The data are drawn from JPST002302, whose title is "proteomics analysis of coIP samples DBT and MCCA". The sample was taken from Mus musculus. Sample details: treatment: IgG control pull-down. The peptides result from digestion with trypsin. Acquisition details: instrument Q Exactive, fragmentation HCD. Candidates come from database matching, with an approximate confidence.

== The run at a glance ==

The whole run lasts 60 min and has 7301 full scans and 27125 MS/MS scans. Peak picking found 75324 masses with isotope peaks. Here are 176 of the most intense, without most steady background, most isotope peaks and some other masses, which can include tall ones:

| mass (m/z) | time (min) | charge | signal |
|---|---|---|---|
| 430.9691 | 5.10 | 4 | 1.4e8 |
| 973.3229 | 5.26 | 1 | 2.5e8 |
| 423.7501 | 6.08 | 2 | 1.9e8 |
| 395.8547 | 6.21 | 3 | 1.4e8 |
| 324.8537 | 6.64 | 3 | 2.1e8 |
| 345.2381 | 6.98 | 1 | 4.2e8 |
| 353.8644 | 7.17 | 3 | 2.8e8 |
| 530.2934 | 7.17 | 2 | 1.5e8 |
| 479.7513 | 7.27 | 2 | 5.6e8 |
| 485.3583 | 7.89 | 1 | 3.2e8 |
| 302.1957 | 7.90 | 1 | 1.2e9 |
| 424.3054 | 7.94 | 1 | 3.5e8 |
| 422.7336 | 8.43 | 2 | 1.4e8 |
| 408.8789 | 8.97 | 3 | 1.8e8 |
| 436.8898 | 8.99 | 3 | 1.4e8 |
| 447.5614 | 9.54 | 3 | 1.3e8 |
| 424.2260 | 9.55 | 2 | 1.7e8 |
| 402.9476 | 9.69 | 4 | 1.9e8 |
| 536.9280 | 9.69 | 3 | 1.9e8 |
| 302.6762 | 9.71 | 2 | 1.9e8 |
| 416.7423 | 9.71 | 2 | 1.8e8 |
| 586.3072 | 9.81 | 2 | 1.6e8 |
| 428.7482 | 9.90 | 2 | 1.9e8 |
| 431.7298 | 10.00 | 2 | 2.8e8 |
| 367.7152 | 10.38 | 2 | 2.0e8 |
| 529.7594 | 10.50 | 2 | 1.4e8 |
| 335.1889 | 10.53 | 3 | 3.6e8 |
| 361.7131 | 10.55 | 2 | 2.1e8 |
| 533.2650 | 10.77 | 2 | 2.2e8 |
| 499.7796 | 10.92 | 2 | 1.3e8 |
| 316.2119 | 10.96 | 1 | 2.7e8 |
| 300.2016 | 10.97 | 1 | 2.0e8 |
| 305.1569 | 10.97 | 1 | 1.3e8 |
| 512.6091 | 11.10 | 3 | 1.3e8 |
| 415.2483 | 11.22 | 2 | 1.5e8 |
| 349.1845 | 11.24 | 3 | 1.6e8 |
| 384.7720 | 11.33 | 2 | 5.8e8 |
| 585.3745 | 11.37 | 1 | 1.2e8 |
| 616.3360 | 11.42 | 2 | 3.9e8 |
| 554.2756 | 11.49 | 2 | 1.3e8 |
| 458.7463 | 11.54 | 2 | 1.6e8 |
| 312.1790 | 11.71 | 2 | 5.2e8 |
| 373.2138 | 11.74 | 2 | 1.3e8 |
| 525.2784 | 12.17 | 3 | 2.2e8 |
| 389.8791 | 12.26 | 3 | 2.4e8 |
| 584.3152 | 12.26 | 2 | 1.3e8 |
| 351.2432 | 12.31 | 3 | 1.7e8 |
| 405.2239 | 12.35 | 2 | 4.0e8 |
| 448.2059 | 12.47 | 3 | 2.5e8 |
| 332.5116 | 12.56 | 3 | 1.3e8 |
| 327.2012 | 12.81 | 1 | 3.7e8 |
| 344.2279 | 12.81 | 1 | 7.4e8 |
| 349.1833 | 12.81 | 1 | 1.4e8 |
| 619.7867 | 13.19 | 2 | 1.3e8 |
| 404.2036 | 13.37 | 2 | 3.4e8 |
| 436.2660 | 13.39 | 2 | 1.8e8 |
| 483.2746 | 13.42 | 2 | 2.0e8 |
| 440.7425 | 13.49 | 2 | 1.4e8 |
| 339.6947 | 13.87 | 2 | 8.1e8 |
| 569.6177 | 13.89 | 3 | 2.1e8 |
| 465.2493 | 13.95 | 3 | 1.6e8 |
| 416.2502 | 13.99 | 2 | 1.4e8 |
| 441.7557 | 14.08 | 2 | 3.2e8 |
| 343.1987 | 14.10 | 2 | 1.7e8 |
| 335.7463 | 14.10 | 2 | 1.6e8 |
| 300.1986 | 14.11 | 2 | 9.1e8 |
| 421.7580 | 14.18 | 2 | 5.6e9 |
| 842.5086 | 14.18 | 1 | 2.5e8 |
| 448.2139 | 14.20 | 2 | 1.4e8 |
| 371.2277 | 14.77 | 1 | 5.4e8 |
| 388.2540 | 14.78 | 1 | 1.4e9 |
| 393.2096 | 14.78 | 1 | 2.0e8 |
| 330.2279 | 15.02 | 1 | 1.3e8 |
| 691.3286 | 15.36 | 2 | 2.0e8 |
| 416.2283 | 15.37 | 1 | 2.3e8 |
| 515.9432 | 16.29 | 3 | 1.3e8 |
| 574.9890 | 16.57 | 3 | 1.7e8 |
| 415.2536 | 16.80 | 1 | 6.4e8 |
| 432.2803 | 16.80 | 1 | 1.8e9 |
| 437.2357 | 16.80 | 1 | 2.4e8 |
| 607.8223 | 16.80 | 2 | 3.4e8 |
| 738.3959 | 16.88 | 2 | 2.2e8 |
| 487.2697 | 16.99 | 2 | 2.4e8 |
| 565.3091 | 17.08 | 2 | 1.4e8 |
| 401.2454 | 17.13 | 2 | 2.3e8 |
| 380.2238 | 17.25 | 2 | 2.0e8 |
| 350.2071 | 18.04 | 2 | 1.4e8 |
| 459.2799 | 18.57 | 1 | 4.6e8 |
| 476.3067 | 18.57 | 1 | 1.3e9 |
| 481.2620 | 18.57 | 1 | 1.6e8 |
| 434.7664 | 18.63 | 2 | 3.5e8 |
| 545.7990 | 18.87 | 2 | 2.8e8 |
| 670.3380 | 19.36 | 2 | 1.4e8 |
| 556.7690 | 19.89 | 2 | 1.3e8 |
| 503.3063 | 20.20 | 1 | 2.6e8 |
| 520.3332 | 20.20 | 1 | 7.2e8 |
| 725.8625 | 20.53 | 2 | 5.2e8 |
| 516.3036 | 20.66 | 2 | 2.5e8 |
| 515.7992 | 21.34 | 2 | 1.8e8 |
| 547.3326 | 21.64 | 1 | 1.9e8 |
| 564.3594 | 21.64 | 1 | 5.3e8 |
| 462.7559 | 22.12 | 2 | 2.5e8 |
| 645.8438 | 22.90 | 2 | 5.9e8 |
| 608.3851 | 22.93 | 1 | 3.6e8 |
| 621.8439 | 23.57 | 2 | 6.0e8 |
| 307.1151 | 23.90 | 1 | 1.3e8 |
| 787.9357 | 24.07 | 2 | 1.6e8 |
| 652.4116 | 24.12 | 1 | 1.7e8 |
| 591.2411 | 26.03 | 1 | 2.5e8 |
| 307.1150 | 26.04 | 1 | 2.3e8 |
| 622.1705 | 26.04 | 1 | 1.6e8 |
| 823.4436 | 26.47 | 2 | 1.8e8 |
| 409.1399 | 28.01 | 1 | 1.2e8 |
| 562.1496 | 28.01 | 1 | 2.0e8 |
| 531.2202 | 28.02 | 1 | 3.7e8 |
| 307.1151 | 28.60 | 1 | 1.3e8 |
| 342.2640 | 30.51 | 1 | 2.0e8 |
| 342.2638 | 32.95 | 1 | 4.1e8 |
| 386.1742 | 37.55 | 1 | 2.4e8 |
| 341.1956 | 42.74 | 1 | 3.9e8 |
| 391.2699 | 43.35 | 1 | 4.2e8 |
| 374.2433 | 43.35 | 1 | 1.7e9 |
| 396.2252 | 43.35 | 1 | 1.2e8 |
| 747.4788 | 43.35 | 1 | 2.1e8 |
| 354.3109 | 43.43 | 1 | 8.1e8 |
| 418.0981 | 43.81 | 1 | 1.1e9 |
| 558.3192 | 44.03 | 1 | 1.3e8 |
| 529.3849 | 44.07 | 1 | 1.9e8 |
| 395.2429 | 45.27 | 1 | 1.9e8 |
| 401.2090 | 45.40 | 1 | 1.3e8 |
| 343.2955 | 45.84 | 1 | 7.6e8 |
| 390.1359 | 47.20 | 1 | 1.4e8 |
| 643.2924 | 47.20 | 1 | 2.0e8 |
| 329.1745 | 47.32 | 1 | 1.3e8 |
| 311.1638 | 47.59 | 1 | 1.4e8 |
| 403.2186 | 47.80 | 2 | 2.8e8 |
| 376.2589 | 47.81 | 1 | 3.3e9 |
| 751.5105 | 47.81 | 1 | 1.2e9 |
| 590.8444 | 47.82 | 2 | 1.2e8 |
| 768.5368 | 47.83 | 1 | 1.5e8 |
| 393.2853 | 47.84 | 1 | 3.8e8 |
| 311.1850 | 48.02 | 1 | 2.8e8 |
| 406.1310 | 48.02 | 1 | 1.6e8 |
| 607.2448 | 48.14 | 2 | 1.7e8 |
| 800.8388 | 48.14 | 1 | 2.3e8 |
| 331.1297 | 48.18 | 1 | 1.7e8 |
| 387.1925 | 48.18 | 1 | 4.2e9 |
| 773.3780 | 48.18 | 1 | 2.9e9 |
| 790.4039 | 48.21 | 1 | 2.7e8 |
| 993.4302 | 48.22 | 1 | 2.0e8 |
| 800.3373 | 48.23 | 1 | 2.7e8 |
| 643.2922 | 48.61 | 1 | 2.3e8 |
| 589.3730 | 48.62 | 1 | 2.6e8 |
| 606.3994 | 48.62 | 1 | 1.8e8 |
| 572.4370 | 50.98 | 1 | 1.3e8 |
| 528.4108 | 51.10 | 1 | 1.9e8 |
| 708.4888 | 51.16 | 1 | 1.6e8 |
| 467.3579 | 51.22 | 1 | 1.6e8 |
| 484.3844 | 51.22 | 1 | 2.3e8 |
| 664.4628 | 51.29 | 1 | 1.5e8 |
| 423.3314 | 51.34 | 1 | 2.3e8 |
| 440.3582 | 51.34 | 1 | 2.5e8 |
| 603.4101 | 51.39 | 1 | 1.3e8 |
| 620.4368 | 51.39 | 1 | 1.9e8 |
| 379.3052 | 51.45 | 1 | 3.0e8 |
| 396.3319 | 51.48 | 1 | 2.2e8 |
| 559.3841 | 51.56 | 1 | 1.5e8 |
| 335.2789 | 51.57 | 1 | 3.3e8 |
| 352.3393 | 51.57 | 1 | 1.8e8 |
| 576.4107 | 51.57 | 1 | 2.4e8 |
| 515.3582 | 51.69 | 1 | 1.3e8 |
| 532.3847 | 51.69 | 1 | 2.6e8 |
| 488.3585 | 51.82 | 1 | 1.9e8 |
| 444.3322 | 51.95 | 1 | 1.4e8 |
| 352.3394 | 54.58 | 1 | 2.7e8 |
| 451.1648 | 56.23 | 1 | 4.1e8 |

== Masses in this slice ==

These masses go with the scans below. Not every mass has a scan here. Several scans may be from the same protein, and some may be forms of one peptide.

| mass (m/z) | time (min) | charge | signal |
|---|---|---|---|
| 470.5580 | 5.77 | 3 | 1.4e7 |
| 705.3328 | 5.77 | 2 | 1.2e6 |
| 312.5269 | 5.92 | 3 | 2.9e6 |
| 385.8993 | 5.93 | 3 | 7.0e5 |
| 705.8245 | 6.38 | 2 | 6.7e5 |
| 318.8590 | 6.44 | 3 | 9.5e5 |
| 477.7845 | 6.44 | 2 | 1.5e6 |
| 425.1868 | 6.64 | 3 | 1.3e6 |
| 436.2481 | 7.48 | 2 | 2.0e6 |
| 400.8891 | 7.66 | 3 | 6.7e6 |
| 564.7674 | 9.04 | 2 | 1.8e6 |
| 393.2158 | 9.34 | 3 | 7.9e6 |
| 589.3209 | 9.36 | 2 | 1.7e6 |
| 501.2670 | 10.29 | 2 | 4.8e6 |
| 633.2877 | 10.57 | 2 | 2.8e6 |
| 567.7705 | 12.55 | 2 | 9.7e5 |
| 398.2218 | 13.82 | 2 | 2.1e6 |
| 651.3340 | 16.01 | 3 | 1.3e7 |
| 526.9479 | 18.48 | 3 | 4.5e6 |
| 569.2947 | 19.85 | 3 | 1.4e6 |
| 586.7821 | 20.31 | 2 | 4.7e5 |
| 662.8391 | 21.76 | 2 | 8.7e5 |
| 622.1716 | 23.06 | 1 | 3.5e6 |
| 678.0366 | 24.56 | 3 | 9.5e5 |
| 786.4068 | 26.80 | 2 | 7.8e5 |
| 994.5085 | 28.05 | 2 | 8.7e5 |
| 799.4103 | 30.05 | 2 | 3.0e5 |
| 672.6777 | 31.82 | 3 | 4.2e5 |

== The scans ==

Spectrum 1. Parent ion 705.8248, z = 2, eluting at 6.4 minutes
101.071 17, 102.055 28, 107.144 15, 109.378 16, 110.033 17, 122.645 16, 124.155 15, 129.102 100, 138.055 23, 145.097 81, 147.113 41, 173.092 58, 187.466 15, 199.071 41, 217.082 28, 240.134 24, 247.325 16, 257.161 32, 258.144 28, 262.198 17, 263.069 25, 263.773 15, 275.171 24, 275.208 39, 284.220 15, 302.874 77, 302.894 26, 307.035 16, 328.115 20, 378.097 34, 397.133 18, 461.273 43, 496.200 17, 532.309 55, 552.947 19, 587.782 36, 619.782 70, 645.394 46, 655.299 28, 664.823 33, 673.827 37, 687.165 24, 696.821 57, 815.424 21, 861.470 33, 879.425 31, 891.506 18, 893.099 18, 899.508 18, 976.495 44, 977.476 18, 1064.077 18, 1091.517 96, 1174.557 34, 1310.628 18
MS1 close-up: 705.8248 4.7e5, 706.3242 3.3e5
Top candidate: TAM(+15.99)DN(+0.98)SEIAGEKK
Probability: 99%
Assigned peaks: 147.113 = y(1) +K; 275.208 = y(2) +K; 461.273 = y(4) +GE; 532.309 = y(5) +A; 645.394 = y(6) +I; 861.470 = y(8) +SE; 976.495 = y(9) +N(+0.98); 1091.517 = y(10) +D; 619.782 = y(11)²⁺ +M(+15.99); 655.299 = y(12)²⁺ +A; 173.092 = b(2) +TA; 129.102 = y(1)-H2O; 1174.557 = y(11)-CH4SO; 587.782 = y(11)-CH4SO²⁺; 145.097 = a(2); 673.827 = p-CH4SO²⁺; 696.821 = p-H2O²⁺; 378.097 = int. M(+15.99)DN(+0.98); 102.055 = Imm-E

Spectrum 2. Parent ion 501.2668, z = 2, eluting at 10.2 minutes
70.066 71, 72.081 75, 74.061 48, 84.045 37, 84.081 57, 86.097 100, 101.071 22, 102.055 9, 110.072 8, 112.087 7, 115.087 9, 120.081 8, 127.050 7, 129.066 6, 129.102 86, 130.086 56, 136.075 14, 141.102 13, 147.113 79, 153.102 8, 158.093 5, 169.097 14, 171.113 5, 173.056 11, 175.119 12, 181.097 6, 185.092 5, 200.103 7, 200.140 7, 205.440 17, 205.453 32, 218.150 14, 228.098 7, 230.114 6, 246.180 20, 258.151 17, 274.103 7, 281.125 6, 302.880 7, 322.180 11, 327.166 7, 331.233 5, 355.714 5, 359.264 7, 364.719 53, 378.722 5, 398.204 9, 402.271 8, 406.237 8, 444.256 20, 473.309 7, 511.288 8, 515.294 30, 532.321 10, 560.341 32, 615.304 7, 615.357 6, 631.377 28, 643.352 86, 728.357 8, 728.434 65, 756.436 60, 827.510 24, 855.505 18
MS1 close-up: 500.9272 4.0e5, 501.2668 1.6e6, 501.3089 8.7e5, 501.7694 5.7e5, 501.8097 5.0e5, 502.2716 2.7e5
Top candidate: GDTPASAALAK
Probability: 99%
Assigned peaks: 147.113 = y(1) +K; 218.150 = y(2) +A; 331.233 = y(3) +L; 402.271 = y(4) +A; 473.309 = y(5) +A; 560.341 = y(6) +S; 631.377 = y(7) +A; 728.434 = y(8) +P; 364.719 = y(8)²⁺; 173.056 = b(2) +GD; 274.103 = b(3) +T; 129.102 = y(1)-H2O; 130.086 = y(1)-NH3; 200.140 = y(2)-H2O; 355.714 = y(8)-H2O²⁺; 406.237 = y(9)-H2O²⁺; 230.114 = int. ASA; 327.166 = int. PASA; 398.204 = int. PASAA; 511.288 = int. PASAAL; 70.066 = Imm-P; 74.061 = Imm-T; 84.081 = Imm-K-NH3; 86.097 = Imm-L/I

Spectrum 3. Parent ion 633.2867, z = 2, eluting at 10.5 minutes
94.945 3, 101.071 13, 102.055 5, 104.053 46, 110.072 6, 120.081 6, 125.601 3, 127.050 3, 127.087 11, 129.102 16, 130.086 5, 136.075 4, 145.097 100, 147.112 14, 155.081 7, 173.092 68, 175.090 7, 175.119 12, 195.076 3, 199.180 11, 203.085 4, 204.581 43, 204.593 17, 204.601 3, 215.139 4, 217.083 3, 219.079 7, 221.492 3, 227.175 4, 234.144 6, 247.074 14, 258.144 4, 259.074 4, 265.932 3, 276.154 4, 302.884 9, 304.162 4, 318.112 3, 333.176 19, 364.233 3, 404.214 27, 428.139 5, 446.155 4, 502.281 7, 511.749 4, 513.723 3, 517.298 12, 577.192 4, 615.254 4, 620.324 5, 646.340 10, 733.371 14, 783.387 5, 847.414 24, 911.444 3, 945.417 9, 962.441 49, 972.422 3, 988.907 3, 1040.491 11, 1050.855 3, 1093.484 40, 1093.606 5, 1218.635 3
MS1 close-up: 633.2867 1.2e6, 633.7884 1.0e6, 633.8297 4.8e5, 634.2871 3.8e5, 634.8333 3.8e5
Top candidate: TAMDNSEIAGEK
Probability: 99%
Assigned peaks: 147.112 = y(1) +K; 276.154 = y(2) +E; 333.176 = y(3) +G; 404.214 = y(4) +A; 517.298 = y(5) +I; 646.340 = y(6) +E; 733.371 = y(7) +S; 847.414 = y(8) +N; 962.441 = y(9) +D; 1093.484 = y(10) +M; 173.092 = b(2) +TA; 129.102 = y(1)-H2O; 130.086 = y(1)-NH3; 258.144 = y(2)-H2O; 945.417 = y(9)-NH3; 155.081 = b(2)-H2O; 145.097 = a(2); 175.090 = int. AM-CO; 203.085 = int. AM; 217.083 = int. SE; 219.079 = int. MD-CO; 247.074 = int. MD; 318.112 = int. AMD; 446.155 = int. DNSE; 102.055 = Imm-E; 104.053 = Imm-M

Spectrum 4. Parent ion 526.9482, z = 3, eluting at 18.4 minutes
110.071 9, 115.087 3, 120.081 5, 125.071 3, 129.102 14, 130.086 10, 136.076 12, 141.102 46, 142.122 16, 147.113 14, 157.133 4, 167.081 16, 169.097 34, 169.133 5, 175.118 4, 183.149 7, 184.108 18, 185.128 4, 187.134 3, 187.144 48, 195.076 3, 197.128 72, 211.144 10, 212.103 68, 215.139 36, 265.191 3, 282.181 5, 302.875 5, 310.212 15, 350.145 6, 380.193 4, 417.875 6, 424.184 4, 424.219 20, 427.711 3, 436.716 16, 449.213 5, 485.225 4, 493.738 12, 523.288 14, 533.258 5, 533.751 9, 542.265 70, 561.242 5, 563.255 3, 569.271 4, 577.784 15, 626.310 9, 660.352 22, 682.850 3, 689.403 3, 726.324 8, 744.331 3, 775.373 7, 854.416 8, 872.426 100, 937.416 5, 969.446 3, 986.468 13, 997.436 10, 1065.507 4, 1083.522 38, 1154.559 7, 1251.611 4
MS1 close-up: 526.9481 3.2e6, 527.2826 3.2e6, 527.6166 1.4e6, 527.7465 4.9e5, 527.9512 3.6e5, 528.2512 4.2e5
Top candidate: ITLPAPNPDHVGGYK
Probability: 99%
Assigned peaks: 147.113 = y(1) +K; 424.219 = y(4) +GGY; 523.288 = y(5) +V; 660.352 = y(6) +H; 775.373 = y(7) +D; 872.426 = y(8) +P; 436.716 = y(8)²⁺; 986.468 = y(9) +N; 493.738 = y(9)²⁺; 1083.522 = y(10) +P; 542.265 = y(10)²⁺; 1154.559 = y(11) +A; 577.784 = y(11)²⁺; 1251.611 = y(12) +P; 626.310 = y(12)²⁺; 417.875 = y(12)³⁺; 682.850 = y(13)²⁺ +L; 215.139 = b(2) +IT; 129.102 = y(1)-H2O; 130.086 = y(1)-NH3; 854.416 = y(8)-H2O; 427.711 = y(8)-H2O²⁺; 969.446 = y(9)-NH3; 485.225 = y(9)-NH3²⁺; 1065.507 = y(10)-H2O; 533.258 = y(10)-H2O²⁺; 533.751 = y(10)-NH3²⁺; 569.271 = y(11)-NH3²⁺; 197.128 = b(2)-H2O; 310.212 = b(3)-H2O; 689.403 = b(7)-H2O; 187.144 = a(2); 141.102 = int. PA-CO; 169.097 = int. PA; 183.149 = int. LP-CO; 184.108 = int. PN-CO; 211.144 = int. LP; 212.103 = int. PN; 282.181 = int. LPA; 350.145 = int. PDH; 380.193 = int. PAPN; 424.184 = int. PNPD; 449.213 = int. PDHV; 561.242 = int. PNPDH; 563.255 = int. PDHVGG; 110.071 = Imm-H; 136.076 = Imm-Y

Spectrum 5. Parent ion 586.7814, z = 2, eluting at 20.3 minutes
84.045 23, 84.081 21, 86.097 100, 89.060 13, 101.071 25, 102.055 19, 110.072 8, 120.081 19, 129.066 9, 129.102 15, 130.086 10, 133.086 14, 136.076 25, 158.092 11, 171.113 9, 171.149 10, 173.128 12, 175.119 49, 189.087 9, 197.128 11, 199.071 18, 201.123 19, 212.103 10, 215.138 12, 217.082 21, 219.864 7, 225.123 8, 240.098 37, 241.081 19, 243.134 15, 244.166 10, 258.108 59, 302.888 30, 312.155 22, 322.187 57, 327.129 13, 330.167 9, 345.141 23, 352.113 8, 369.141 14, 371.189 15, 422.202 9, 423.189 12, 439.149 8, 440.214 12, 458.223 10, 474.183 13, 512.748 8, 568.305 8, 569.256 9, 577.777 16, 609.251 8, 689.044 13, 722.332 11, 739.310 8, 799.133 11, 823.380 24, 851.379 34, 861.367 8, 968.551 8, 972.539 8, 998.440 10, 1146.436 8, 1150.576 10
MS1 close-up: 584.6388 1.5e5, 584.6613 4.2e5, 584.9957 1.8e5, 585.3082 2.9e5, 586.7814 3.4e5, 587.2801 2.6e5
Top candidate: LSEQELEFR with a sodium ion in place of a proton (+21.982 Da); the site is not settled
Probability: 90%
Assigned peaks: 175.119 = y(1) +R; 322.187 = y(2) +F; 422.202 = y(6)²⁺; 201.123 = b(2) +LS; 330.167 = b(3) +E; 458.223 = b(4) +Q; 609.251 = b(5) +E(+21.98); 722.332 = b(6) +L; 851.379 = b(7) +E; 998.440 = b(8) +F; 158.092 = y(1)-NH3; 312.155 = b(3)-H2O; 440.214 = b(4)-H2O; 173.128 = a(2); 823.380 = a(7); 577.777 = p-H2O²⁺; 327.129 = int. SEQ-H2O; 345.141 = int. SEQ; 84.045 = Imm-E-H2O; 86.097 = Imm-L/I; 101.071 = Imm-Q; 102.055 = Imm-E; 120.081 = Imm-F

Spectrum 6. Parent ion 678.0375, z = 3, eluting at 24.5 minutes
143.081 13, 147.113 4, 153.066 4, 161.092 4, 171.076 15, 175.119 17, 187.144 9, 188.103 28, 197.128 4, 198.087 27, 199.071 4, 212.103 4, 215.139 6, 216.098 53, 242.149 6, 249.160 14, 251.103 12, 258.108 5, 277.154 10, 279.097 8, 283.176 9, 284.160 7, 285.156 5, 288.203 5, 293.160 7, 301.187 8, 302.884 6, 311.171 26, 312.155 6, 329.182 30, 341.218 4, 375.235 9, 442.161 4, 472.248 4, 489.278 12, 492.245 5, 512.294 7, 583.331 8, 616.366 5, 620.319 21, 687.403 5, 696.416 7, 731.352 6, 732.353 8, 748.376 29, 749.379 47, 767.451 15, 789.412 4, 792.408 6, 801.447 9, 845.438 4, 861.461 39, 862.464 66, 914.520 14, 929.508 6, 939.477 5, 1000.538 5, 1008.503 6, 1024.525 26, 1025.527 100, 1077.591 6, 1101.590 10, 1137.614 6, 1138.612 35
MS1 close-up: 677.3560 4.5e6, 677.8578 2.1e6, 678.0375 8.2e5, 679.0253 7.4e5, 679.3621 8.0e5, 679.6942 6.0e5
Top candidate: TSSVTLQTITAQNAAVQ(+0.98)AVK
Probability: 40%
Assigned peaks: 147.113 = y(1) +K; 616.366 = y(6); 687.403 = y(7) +A; 801.447 = y(8) +N; 929.508 = y(9) +Q; 1000.538 = y(10) +A; 1101.590 = y(11) +T; 171.076 = b(2)-H2O; 258.108 = b(3)-H2O; 161.092 = a(2)

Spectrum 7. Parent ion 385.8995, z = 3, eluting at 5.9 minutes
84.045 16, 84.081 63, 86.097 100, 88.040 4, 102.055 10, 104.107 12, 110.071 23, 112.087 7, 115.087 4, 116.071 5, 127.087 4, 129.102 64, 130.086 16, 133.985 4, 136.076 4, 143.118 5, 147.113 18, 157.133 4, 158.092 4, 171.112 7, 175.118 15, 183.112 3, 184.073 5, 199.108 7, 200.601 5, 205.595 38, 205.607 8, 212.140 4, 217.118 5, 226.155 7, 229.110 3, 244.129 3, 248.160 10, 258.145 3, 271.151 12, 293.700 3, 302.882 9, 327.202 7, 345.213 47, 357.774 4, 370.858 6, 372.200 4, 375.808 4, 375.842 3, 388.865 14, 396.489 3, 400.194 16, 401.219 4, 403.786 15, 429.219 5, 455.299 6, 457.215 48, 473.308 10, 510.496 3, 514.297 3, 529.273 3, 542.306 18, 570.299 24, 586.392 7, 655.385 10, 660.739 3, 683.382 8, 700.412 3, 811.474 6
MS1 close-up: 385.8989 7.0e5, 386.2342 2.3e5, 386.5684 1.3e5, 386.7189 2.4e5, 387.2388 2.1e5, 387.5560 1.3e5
Top candidate: RNEGIIKPTK
Probability: 99%
Assigned peaks: 147.113 = y(1) +K; 248.160 = y(2) +T; 345.213 = y(3) +P; 473.308 = y(4) +K; 586.392 = y(5) +I; 293.700 = y(5)²⁺; 271.151 = b(2) +RN; 400.194 = b(3) +E; 200.601 = b(3)²⁺; 457.215 = b(4) +G; 229.110 = b(4)²⁺; 570.299 = b(5) +I; 683.382 = b(6) +I; 811.474 = b(7) +K; 129.102 = y(1)-H2O; 130.086 = y(1)-NH3; 116.071 = y(2)-NH3²⁺; 327.202 = y(3)-H2O; 455.299 = y(4)-H2O; 372.200 = a(3); 429.219 = a(4); 542.306 = a(5); 655.385 = a(6); 143.118 = int. GI-CO; 171.112 = int. GI; 199.108 = int. PT; 226.155 = int. KP; 84.045 = Imm-E-H2O; 84.081 = Imm-K-NH3; 86.097 = Imm-L/I; 102.055 = Imm-E; 112.087 = Imm-R-NH3

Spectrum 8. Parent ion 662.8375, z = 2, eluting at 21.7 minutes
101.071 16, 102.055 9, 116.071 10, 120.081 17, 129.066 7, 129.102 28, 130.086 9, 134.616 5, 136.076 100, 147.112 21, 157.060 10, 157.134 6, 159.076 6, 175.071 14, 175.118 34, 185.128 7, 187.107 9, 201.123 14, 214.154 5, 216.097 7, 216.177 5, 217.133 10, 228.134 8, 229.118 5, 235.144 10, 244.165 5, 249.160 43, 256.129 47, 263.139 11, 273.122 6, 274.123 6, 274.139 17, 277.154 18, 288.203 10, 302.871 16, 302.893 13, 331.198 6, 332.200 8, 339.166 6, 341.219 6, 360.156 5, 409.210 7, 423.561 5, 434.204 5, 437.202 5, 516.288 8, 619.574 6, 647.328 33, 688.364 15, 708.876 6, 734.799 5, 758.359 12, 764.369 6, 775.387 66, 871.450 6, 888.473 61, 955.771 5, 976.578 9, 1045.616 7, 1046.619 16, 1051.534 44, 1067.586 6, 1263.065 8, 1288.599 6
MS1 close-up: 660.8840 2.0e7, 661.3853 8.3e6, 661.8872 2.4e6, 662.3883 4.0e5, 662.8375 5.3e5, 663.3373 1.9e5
Top candidate: SSVYLQMNNLR
Probability: 99%
Assigned peaks: 175.118 = y(1) +R; 288.203 = y(2) +L; 516.288 = y(4) +NN; 647.328 = y(5) +M; 775.387 = y(6) +Q; 888.473 = y(7) +L; 1051.534 = y(8) +Y; 175.071 = b(2) +SS; 274.139 = b(3) +V; 437.202 = b(4) +Y; 758.359 = y(6)-NH3; 871.450 = y(7)-NH3; 157.060 = b(2)-H2O; 256.129 = b(3)-H2O; 409.210 = a(4); 187.107 = int. SV; 228.134 = int. NL; 235.144 = int. VY-CO; 249.160 = int. YL-CO; 263.139 = int. VY; 277.154 = int. YL; 101.071 = Imm-Q; 136.076 = Imm-Y

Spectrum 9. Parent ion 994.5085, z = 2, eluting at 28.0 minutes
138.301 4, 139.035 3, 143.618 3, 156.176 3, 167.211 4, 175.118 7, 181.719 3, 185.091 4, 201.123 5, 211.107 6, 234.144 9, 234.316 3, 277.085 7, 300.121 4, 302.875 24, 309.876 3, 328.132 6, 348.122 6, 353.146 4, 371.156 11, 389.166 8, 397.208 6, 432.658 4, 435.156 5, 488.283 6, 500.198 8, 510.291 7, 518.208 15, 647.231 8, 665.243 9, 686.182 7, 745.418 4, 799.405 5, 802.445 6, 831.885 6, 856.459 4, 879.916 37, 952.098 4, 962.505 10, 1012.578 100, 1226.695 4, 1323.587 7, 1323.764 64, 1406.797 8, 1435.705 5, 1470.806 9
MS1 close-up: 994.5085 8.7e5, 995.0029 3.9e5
Top candidate: (+42.01)-TSSAEM(+15.99)PTIPLGSAVEAIR
Probability: 85%
Assigned peaks: 175.118 = y(1) +R; 488.283 = y(4) +EAI; 745.418 = y(7) +SAV; 802.445 = y(8) +G; 1012.578 = y(10) +PL; 1323.764 = y(13) +PTI; 1470.806 = y(14) +M(+15.99); 389.166 = b(4); 518.208 = b(5) +E; 665.243 = b(6) +M(+15.99); 1406.797 = y(14)-CH4SO; 300.121 = b(3)-H2O; 371.156 = b(4)-H2O; 500.198 = b(5)-H2O; 647.231 = b(6)-H2O; 962.505 = p-CH4SO²⁺; 277.085 = int. EM(+15.99); 348.122 = int. AEM(+15.99); 435.156 = int. SAEM(+15.99)

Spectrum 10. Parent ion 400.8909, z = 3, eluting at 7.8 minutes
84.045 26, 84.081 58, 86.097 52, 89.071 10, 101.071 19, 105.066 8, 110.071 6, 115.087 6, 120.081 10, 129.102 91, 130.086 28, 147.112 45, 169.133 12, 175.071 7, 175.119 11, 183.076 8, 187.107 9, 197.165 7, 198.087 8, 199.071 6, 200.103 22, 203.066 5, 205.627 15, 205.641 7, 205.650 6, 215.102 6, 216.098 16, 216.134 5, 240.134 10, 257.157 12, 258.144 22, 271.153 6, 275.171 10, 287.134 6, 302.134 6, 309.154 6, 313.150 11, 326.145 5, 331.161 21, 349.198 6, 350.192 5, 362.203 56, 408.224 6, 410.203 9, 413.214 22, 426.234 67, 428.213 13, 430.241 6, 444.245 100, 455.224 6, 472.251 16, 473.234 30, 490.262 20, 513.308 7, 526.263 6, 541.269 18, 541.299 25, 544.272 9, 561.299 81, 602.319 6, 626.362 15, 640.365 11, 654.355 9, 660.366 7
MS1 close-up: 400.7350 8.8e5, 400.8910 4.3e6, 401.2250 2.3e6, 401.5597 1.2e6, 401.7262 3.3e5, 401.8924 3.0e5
Top candidate: DSKLPVAQSQK
Probability: 99%
Assigned peaks: 147.112 = y(1) +K; 275.171 = y(2) +Q; 362.203 = y(3) +S; 490.262 = y(4) +Q; 561.299 = y(5) +A; 660.366 = y(6) +V; 203.066 = b(2) +DS; 331.161 = b(3) +K; 444.245 = b(4) +L; 541.299 = b(5) +P; 271.153 = b(5)²⁺; 640.365 = b(6) +V; 129.102 = y(1)-H2O; 130.086 = y(1)-NH3; 258.144 = y(2)-NH3; 472.251 = y(4)-H2O; 473.234 = y(4)-NH3; 544.272 = y(5)-NH3; 313.150 = b(3)-H2O; 426.234 = b(4)-H2O; 175.071 = a(2); 198.087 = int. QS-H2O; 200.103 = int. AQ; 216.098 = int. QS; 216.134 = int. SK; 287.134 = int. AQS; 84.045 = Imm-Q-NH3; 84.081 = Imm-K-NH3; 86.097 = Imm-L/I; 101.071 = Imm-Q

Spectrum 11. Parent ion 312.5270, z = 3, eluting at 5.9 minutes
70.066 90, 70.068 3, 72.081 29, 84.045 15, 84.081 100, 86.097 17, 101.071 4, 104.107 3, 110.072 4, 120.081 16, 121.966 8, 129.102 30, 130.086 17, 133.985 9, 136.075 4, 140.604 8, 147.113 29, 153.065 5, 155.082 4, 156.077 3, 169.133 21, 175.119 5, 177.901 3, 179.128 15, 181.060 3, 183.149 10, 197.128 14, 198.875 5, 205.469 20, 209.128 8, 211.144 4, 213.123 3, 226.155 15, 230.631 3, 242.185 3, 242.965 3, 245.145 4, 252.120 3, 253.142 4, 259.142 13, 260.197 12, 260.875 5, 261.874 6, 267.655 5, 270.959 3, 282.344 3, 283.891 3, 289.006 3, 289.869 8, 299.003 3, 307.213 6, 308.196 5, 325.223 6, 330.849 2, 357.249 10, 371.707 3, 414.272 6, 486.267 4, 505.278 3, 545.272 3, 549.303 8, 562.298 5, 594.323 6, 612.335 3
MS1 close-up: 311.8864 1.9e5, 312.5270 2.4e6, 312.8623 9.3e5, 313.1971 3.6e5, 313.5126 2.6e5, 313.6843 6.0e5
Top candidate: KPVQS(-18.01)GPLK
Probability: 85%
Assigned peaks: 147.113 = y(1) +K; 260.197 = y(2) +L; 357.249 = y(3) +P; 179.128 = y(3)²⁺; 414.272 = y(4) +G; 226.155 = b(2) +KP; 325.223 = b(3) +V; 129.102 = y(1)-H2O; 130.086 = y(1)-NH3; 242.185 = y(2)-H2O; 594.323 = y(6)-NH3; 209.128 = b(2)-NH3; 307.213 = b(3)-H2O; 308.196 = b(3)-NH3; 505.278 = b(5)-NH3; 253.142 = b(5)-NH3²⁺; 562.298 = b(6)-NH3; 155.082 = int. GP; 169.133 = int. PV-CO; 183.149 = int. PL-CO; 197.128 = int. PV; 211.144 = int. PL; 70.066 = Imm-P; 72.081 = Imm-V; 84.045 = Imm-Q-NH3; 84.081 = Imm-K-NH3; 86.097 = Imm-L/I; 101.071 = Imm-Q

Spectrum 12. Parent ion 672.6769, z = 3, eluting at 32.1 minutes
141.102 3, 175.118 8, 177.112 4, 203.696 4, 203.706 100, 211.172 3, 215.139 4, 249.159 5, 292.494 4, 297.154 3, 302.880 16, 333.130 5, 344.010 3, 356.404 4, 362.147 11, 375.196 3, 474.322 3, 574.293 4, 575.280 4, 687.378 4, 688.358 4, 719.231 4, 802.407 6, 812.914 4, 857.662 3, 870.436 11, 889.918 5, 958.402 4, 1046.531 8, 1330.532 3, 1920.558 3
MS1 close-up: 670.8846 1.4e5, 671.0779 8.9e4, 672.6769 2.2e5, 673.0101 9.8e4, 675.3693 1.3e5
Top candidate: IAPLEEGM(+15.99)LPFNLAEAQ(+0.98)R
Probability: 75%
Runners-up: IAPLEEGM(+15.99)LPFN(+0.98)LAEAQR [10%]
Same sequence; the site is what is uncertain.
Assigned peaks, assuming the first: 175.118 = y(1) +R; 375.196 = y(3) +AQ(+0.98); 575.280 = y(5) +AE; 688.358 = y(6) +L; 802.407 = y(7) +N; 1046.531 = y(9) +PF

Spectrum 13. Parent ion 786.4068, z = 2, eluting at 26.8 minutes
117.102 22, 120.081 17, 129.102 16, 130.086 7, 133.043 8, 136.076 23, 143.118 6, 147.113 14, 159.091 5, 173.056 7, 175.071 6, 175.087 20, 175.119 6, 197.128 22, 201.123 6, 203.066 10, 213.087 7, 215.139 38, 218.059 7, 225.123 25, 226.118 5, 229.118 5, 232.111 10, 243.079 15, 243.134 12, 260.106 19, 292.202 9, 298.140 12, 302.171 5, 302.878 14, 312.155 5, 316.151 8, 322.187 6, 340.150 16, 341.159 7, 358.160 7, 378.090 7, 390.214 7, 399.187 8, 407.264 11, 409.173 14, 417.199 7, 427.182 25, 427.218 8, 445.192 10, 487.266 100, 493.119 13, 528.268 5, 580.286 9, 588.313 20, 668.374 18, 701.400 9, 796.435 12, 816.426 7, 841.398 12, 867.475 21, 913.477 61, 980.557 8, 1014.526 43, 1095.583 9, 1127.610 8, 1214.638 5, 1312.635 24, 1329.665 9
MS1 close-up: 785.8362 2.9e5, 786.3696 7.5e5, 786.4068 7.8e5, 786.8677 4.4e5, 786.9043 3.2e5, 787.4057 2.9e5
Top candidate: ELDSITPDITPGWK
Probability: 90%
Assigned peaks: 147.113 = y(1) +K; 390.214 = y(3) +GW; 487.266 = y(4) +P; 588.313 = y(5) +T; 701.400 = y(6) +I; 816.426 = y(7) +D; 913.477 = y(8) +P; 1014.526 = y(9) +T; 1127.610 = y(10) +I; 1214.638 = y(11) +S; 1329.665 = y(12) +D; 243.134 = b(2) +EL; 358.160 = b(3) +D; 445.192 = b(4) +S; 129.102 = y(1)-H2O; 130.086 = y(1)-NH3; 1312.635 = y(12)-NH3; 225.123 = b(2)-H2O; 340.150 = b(3)-H2O; 427.182 = b(4)-H2O; 215.139 = a(2); 417.199 = a(4); 175.071 = int. DS-CO; 201.123 = int. SI; 203.066 = int. DS; 213.087 = int. PD; 229.118 = int. LD; 298.140 = int. LDS-H2O; 302.171 = int. SIT; 316.151 = int. LDS; 341.159 = int. PGW; 427.218 = int. ITPD; 159.091 = Imm-W

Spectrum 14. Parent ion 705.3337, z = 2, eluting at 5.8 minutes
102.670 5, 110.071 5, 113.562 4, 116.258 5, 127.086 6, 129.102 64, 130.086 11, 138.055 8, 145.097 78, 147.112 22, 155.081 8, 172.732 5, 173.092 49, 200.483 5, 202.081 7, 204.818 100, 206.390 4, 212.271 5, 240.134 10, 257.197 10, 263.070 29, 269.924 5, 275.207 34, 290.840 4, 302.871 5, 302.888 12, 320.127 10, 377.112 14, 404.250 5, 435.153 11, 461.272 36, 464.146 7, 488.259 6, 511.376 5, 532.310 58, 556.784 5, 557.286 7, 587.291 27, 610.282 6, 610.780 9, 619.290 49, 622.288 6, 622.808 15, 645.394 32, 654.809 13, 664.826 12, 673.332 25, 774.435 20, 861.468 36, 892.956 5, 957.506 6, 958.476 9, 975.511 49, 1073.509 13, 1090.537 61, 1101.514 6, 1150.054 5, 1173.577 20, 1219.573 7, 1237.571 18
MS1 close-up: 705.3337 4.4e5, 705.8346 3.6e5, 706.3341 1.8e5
Compared with scan 1, this peptide measures about 0.98 Da lighter. Shared peaks include scan 1's b(2), y(1), y(2), y(4), y(5), y(6) and y(8). Moved by the same mass, divided by the ion's charge: that scan's y(9) to 975.511, y(10) to 1090.537, y(11)²⁺ to 619.290, y(12)²⁺ to 654.809.
Top candidate: TAM(+15.99)DNSEIAGEKK
Probability: 99%
Assigned peaks: 147.112 = y(1) +K; 275.207 = y(2) +K; 404.250 = y(3) +E; 461.272 = y(4) +G; 532.310 = y(5) +A; 645.394 = y(6) +I; 774.435 = y(7) +E; 861.468 = y(8) +S; 975.511 = y(9) +N; 488.259 = y(9)²⁺; 1090.537 = y(10) +D; 1237.571 = y(11) +M(+15.99); 619.290 = y(11)²⁺; 654.809 = y(12)²⁺ +A; 173.092 = b(2) +TA; 320.127 = b(3) +M(+15.99); 435.153 = b(4) +D; 129.102 = y(1)-H2O; 130.086 = y(1)-NH3; 257.197 = y(2)-H2O; 957.506 = y(9)-H2O; 958.476 = y(9)-NH3; 1073.509 = y(10)-NH3; 1173.577 = y(11)-CH4SO; 1219.573 = y(11)-H2O; 587.291 = y(11)-CH4SO²⁺; 610.282 = y(11)-H2O²⁺; 610.780 = y(11)-NH3²⁺; 622.808 = y(12)-CH4SO²⁺; 155.081 = b(2)-H2O; 145.097 = a(2); 673.332 = p-CH4SO²⁺; 202.081 = int. NS; 263.070 = int. M(+15.99)D; 377.112 = int. M(+15.99)DN; 464.146 = int. M(+15.99)DNS

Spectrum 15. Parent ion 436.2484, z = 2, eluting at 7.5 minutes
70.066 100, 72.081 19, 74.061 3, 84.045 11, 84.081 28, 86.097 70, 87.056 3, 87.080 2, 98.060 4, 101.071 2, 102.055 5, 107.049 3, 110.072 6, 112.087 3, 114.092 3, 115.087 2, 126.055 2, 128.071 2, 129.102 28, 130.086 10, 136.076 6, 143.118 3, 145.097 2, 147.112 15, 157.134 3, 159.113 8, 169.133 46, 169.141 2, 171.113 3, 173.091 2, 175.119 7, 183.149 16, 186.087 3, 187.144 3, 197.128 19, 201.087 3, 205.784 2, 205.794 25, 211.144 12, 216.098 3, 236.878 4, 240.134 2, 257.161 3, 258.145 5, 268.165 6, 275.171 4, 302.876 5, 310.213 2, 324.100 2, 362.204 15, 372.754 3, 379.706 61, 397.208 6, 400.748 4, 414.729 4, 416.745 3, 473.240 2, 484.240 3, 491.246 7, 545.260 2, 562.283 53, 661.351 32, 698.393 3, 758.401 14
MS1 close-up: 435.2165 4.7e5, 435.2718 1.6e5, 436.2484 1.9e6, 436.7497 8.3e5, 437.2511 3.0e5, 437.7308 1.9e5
Relative to scan 10, this peptide measures about 329.17 Da lighter. Recurring here: scan 10's y(1), y(2) and y(3).
Top candidate: LPVAQ(+0.98)SQK
Probability: 99%
Assigned peaks: 147.112 = y(1) +K; 275.171 = y(2) +Q; 362.204 = y(3) +S; 491.246 = y(4) +Q(+0.98); 562.283 = y(5) +A; 661.351 = y(6) +V; 758.401 = y(7) +P; 379.706 = y(7)²⁺; 211.144 = b(2) +LP; 310.213 = b(3) +V; 129.102 = y(1)-H2O; 130.086 = y(1)-NH3; 257.161 = y(2)-H2O; 258.145 = y(2)-NH3; 473.240 = y(4)-H2O; 545.260 = y(5)-NH3; 183.149 = a(2); 143.118 = int. VA-CO; 169.133 = int. PV-CO; 171.113 = int. VA; 173.091 = int. AQ(+0.98)-CO; 197.128 = int. PV; 201.087 = int. AQ(+0.98); 216.098 = int. SQ; 268.165 = int. PVA; 397.208 = int. PVAQ(+0.98); 484.240 = int. PVAQ(+0.98)S; 70.066 = Imm-P; 72.081 = Imm-V; 84.045 = Imm-Q-NH3; 84.081 = Imm-K-NH3; 86.097 = Imm-L/I; 101.071 = Imm-Q

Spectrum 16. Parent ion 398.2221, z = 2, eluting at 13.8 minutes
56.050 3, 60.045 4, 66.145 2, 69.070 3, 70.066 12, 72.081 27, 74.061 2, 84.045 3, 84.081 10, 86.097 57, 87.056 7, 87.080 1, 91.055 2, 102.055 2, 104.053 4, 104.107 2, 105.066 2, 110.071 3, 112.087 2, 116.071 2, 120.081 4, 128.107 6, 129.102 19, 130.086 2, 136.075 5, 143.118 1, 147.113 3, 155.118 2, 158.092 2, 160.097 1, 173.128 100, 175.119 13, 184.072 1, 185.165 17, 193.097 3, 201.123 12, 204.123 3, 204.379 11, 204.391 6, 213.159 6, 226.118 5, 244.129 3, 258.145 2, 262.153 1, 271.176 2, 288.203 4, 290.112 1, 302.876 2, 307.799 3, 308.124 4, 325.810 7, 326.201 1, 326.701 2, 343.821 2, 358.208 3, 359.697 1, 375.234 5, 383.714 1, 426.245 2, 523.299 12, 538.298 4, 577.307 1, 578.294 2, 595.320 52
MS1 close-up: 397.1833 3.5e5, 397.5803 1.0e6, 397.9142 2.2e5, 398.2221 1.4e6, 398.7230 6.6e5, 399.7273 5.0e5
Top candidate: SIGYSIR
Probability: 99%
Assigned peaks: 175.119 = y(1) +R; 288.203 = y(2) +I; 375.234 = y(3) +S; 538.298 = y(4) +Y; 595.320 = y(5) +G; 201.123 = b(2) +SI; 258.145 = b(3) +G; 158.092 = y(1)-NH3; 271.176 = y(2)-NH3; 358.208 = y(3)-NH3; 577.307 = y(5)-H2O; 578.294 = y(5)-NH3; 60.045 = a(1); 173.128 = a(2); 290.112 = int. GYS-H2O; 308.124 = int. GYS; 86.097 = Imm-L/I; 112.087 = Imm-R-NH3; 136.075 = Imm-Y

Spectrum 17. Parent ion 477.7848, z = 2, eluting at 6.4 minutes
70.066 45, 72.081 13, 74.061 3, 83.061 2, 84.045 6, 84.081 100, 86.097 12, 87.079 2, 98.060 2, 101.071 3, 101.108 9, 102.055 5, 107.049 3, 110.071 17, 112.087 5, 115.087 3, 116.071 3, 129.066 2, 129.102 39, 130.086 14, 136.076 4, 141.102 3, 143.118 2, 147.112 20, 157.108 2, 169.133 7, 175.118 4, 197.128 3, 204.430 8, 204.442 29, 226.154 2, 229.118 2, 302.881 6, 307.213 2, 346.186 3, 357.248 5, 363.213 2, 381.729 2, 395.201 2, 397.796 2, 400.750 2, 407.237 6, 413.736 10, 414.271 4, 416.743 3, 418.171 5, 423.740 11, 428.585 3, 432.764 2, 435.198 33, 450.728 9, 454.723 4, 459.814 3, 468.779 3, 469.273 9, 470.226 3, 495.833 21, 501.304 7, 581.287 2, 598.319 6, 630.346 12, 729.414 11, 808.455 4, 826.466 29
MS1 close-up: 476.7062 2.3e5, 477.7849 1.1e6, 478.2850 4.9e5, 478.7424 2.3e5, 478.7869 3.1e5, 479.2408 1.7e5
Against scan 11, this peptide measures about 19.00 Da heavier. Shared peaks include scan 11's b(2), y(1), y(3) and y(4).
Top candidate: KPVQ(+0.98)SGPLK
Probability: 99%
Assigned peaks: 147.112 = y(1) +K; 357.248 = y(3) +PL; 414.271 = y(4) +G; 501.304 = y(5) +S; 630.346 = y(6) +Q(+0.98); 729.414 = y(7) +V; 826.466 = y(8) +P; 413.736 = y(8)²⁺; 226.154 = b(2) +KP; 598.319 = b(6); 808.455 = b(8) +PL; 129.102 = y(1)-H2O; 130.086 = y(1)-NH3; 307.213 = b(3)-H2O; 581.287 = b(6)-NH3; 101.108 = a(1); 468.779 = p-H2O²⁺; 469.273 = p-NH3²⁺; 470.226 = int. PVQ(+0.98)SG; 70.066 = Imm-P; 72.081 = Imm-V; 84.081 = Imm-K-NH3; 86.097 = Imm-L/I

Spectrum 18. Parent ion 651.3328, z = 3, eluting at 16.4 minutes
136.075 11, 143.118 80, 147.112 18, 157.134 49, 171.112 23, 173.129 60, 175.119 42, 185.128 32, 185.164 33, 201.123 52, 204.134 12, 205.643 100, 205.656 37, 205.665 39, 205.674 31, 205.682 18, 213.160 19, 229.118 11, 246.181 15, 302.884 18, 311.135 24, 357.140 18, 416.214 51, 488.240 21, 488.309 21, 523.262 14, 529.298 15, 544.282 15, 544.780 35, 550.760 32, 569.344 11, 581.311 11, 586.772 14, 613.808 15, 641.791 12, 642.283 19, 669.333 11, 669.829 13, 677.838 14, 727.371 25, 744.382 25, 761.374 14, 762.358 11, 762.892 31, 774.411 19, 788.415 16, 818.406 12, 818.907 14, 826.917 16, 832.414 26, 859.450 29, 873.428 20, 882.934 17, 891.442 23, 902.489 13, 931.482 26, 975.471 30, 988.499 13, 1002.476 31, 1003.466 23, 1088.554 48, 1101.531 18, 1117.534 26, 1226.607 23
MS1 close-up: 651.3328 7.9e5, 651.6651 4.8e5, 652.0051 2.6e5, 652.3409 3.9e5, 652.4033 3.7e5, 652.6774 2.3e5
Top candidate: GIEQAVQSHAVAEEEARK
Probability: 99%
Assigned peaks: 147.112 = y(1) +K; 761.374 = y(6); 832.414 = y(7) +A; 931.482 = y(8) +V; 1226.607 = y(11) +SHA; 613.808 = y(11)²⁺; 677.838 = y(12)²⁺ +Q; 727.371 = y(13)²⁺ +V; 762.892 = y(14)²⁺ +A; 826.917 = y(15)²⁺ +Q; 891.442 = y(16)²⁺ +E; 171.112 = b(2) +GI; 818.406 = y(15)-NH3²⁺; 882.934 = y(16)-NH3²⁺; 143.118 = a(2); 818.907 = y(15)-NH3²⁺ M+1

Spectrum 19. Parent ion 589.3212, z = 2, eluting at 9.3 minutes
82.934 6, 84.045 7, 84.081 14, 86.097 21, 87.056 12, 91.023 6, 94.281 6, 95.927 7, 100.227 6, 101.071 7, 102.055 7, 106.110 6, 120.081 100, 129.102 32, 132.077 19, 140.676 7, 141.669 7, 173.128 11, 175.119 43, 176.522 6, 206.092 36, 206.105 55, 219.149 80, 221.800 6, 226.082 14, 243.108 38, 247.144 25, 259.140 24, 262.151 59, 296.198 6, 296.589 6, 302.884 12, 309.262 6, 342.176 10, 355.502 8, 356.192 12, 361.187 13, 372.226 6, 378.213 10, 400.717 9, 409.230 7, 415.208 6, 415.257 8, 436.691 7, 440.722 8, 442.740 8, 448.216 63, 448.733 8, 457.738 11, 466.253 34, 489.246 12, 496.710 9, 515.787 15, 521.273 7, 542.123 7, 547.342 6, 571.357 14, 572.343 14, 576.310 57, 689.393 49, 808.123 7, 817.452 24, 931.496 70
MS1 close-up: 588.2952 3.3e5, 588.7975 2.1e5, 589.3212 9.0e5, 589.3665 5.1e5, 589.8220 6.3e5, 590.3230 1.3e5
Top candidate: FVNQLKGESR
Probability: 99%
Assigned peaks: 175.119 = y(1) +R; 262.151 = y(2) +S; 448.216 = y(4) +GE; 576.310 = y(5) +K; 689.393 = y(6) +L; 817.452 = y(7) +Q; 409.230 = y(7)²⁺; 931.496 = y(8) +N; 466.253 = y(8)²⁺; 515.787 = y(9)²⁺ +V; 247.144 = b(2) +FV; 361.187 = b(3) +N; 489.246 = b(4) +Q; 400.717 = y(7)-NH3²⁺; 457.738 = y(8)-NH3²⁺; 219.149 = a(2); 243.108 = int. NQ; 342.176 = int. VNQ; 356.192 = int. NQL; 84.045 = Imm-E-H2O; 84.081 = Imm-K-NH3; 86.097 = Imm-L/I; 87.056 = Imm-N; 101.071 = Imm-Q; 102.055 = Imm-E; 120.081 = Imm-F

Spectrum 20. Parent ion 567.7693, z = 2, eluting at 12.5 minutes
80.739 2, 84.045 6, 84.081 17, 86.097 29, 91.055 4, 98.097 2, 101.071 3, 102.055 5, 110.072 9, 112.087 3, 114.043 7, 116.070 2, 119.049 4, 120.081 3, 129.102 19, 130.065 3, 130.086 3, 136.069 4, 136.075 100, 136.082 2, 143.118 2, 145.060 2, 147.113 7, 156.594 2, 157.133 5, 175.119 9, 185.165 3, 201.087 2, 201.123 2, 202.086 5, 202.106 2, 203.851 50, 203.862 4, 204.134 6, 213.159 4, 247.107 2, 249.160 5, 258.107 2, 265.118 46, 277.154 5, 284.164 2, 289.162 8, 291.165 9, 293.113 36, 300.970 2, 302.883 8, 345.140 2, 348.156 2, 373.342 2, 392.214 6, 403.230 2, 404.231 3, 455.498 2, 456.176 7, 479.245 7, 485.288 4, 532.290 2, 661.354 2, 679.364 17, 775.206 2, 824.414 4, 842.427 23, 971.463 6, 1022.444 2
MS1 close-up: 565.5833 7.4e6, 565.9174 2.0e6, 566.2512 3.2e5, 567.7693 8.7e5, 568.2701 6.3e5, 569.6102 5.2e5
Top candidate: YEYLSSTSGK
Probability: 99%
Assigned peaks: 147.113 = y(1) +K; 204.134 = y(2) +G; 291.165 = y(3) +S; 392.214 = y(4) +T; 479.245 = y(5) +S; 679.364 = y(7) +LS; 842.427 = y(8) +Y; 971.463 = y(9) +E; 293.113 = b(2) +YE; 456.176 = b(3) +Y; 129.102 = y(1)-H2O; 130.086 = y(1)-NH3; 661.354 = y(7)-H2O; 824.414 = y(8)-H2O; 265.118 = a(2); 145.060 = int. SG; 201.123 = int. LS; 249.160 = int. YL-CO; 277.154 = int. YL; 84.045 = Imm-E-H2O; 84.081 = Imm-K-NH3; 86.097 = Imm-L/I; 102.055 = Imm-E; 136.075 = Imm-Y

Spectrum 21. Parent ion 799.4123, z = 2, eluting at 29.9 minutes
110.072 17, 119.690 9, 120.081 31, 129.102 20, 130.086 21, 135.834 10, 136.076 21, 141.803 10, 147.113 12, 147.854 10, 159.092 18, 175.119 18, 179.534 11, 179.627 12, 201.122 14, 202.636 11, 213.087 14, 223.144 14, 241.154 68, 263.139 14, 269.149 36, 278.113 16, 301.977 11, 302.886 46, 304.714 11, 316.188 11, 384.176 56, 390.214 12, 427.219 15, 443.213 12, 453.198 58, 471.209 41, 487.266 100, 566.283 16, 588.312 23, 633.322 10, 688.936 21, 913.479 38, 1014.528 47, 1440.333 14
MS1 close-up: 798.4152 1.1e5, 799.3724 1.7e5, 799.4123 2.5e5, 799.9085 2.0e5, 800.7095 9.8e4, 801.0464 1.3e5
Compared with scan 13, the neutral mass is about 26.01 Da heavier. Recurring here: scan 13's y(1), y(3), y(4), y(5), y(8) and y(9). Shifted by that mass: that scan's b(2) to 269.149, b(3) to 384.176, b(4) to 471.209.
Top candidate: (+26.02)-ELDSITPDITPGWK
Probability: 90%
Assigned peaks: 147.113 = y(1) +K; 390.214 = y(3) +GW; 487.266 = y(4) +P; 588.312 = y(5) +T; 913.479 = y(8) +PDI; 1014.528 = y(9) +T; 269.149 = b(2) +(+26.02)-EL; 384.176 = b(3) +D; 471.209 = b(4) +S; 129.102 = y(1)-H2O; 130.086 = y(1)-NH3; 453.198 = b(4)-H2O; 566.283 = b(5)-H2O; 241.154 = a(2); 443.213 = a(4); 201.122 = int. SI; 213.087 = int. PD; 427.219 = int. ITPD; 159.092 = Imm-W

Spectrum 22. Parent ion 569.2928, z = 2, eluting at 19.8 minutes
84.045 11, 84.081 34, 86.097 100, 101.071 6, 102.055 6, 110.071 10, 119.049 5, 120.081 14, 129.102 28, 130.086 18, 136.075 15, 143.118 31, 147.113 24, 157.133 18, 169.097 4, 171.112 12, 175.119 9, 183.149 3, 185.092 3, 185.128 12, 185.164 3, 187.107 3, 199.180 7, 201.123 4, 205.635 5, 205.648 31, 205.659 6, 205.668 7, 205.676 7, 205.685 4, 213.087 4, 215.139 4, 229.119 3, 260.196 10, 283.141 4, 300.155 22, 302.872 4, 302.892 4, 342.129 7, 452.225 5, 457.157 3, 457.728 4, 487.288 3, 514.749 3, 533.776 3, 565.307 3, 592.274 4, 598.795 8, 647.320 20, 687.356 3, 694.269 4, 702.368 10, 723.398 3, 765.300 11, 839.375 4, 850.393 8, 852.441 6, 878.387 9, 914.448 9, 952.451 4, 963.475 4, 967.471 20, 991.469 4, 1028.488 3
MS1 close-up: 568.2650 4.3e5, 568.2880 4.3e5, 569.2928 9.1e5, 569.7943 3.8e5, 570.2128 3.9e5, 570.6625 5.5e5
Top candidate: AVDEAADALLK + a sodium ion in place of a proton (+21.982 Da) (site open)
Probability: 90%
Assigned peaks: 147.113 = y(1) +K; 260.196 = y(2) +L; 723.398 = y(7); 852.441 = y(8) +E; 967.471 = y(9) +D; 533.776 = y(10)²⁺ +V; 171.112 = b(2) +AV; 694.269 = b(7); 765.300 = b(8) +A; 878.387 = b(9) +L; 991.469 = b(10) +L; 129.102 = y(1)-H2O; 130.086 = y(1)-NH3; 143.118 = a(2); 850.393 = a(9); 963.475 = a(10); 84.045 = Imm-E-H2O; 84.081 = Imm-K-NH3; 86.097 = Imm-L/I; 102.055 = Imm-E

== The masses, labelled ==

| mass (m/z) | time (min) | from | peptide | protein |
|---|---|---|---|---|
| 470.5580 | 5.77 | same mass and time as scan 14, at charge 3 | TAM(+15.99)DNSEIAGEKK | Immt |
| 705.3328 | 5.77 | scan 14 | TAM(+15.99)DNSEIAGEKK | Immt |
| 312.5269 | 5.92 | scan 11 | KPVQS(-18.01)GPLK | Immt |
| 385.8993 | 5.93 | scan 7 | RNEGIIKPTK | Cdh5 |
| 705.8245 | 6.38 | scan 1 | TAM(+15.99)DN(+0.98)SEIAGEKK | Immt |
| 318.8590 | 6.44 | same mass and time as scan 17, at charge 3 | KPVQ(+0.98)SGPLK | Immt |
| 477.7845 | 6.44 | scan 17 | KPVQ(+0.98)SGPLK | Immt |
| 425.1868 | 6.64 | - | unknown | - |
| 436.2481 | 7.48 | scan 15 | LPVAQ(+0.98)SQK | Immt |
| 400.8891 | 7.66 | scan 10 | DSKLPVAQSQK | Immt |
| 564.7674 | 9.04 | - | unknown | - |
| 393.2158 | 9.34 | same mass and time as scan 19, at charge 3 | FVNQLKGESR | Immt |
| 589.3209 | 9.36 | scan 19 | FVNQLKGESR | Immt |
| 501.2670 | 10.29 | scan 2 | GDTPASAALAK | a variant or close relative of Immt |
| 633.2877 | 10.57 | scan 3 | TAMDNSEIAGEK | Immt |
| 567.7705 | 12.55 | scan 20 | YEYLSSTSGK | Cdh5 |
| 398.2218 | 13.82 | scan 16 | SIGYSIR | Cdh5 |
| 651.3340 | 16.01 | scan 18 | GIEQAVQSHAVAEEEARK | Immt |
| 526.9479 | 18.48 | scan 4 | ITLPAPNPDHVGGYK | Slc25a13 |
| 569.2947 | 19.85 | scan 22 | AVDEAADALLK with a sodium ion in place of a proton (+21.982 Da); the site is not settled | Immt |
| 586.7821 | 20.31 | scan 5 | LSEQELEFR and a sodium ion in place of a proton (+21.982 Da), position not fixed by the fragments | Immt |
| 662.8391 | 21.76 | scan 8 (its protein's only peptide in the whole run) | SSVYLQMNNLR | Ig heavy chain V-III region A4 (P01796) (rests on one peptide) |
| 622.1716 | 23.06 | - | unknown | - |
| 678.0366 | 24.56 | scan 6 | TSSVTLQTITAQNAAVQ(+0.98)AVK (only a guess) | Immt, if the peptide is right |
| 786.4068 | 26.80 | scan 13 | ELDSITPDITPGWK | Immt |
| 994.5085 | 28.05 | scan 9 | (+42.01)-TSSAEM(+15.99)PTIPLGSAVEAIR | Immt |
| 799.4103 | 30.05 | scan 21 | (+26.02)-ELDSITPDITPGWK | Immt |
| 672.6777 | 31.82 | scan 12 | IAPLEEGM(+15.99)LPFNLAEAQ(+0.98)R (site uncertain) | Slc25a13 |

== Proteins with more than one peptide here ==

- Scans 1, 2, 3, 5, 9, 10, 11, 13, 14, 15, 17, 18, 19, 21 and 22: 12 peptides of MICOS complex subunit Mic60 (Immt, Q8CAQ8) or of its close relatives. Scan 6 may belong here too.
- Scans 4 and 12: 2 peptides of Electrogenic aspartate/glutamate antiporter SLC25A13, mitochondrial (Slc25a13, Q9QXX4). These scans cover residues 293-310 and 628-642 of its 676 residues.
- Scans 7, 16 and 20: 3 peptides of Cadherin-5 (Cdh5, P55284). These scans cover residues 312-321, 344-353 and 403-409 of its 784 residues.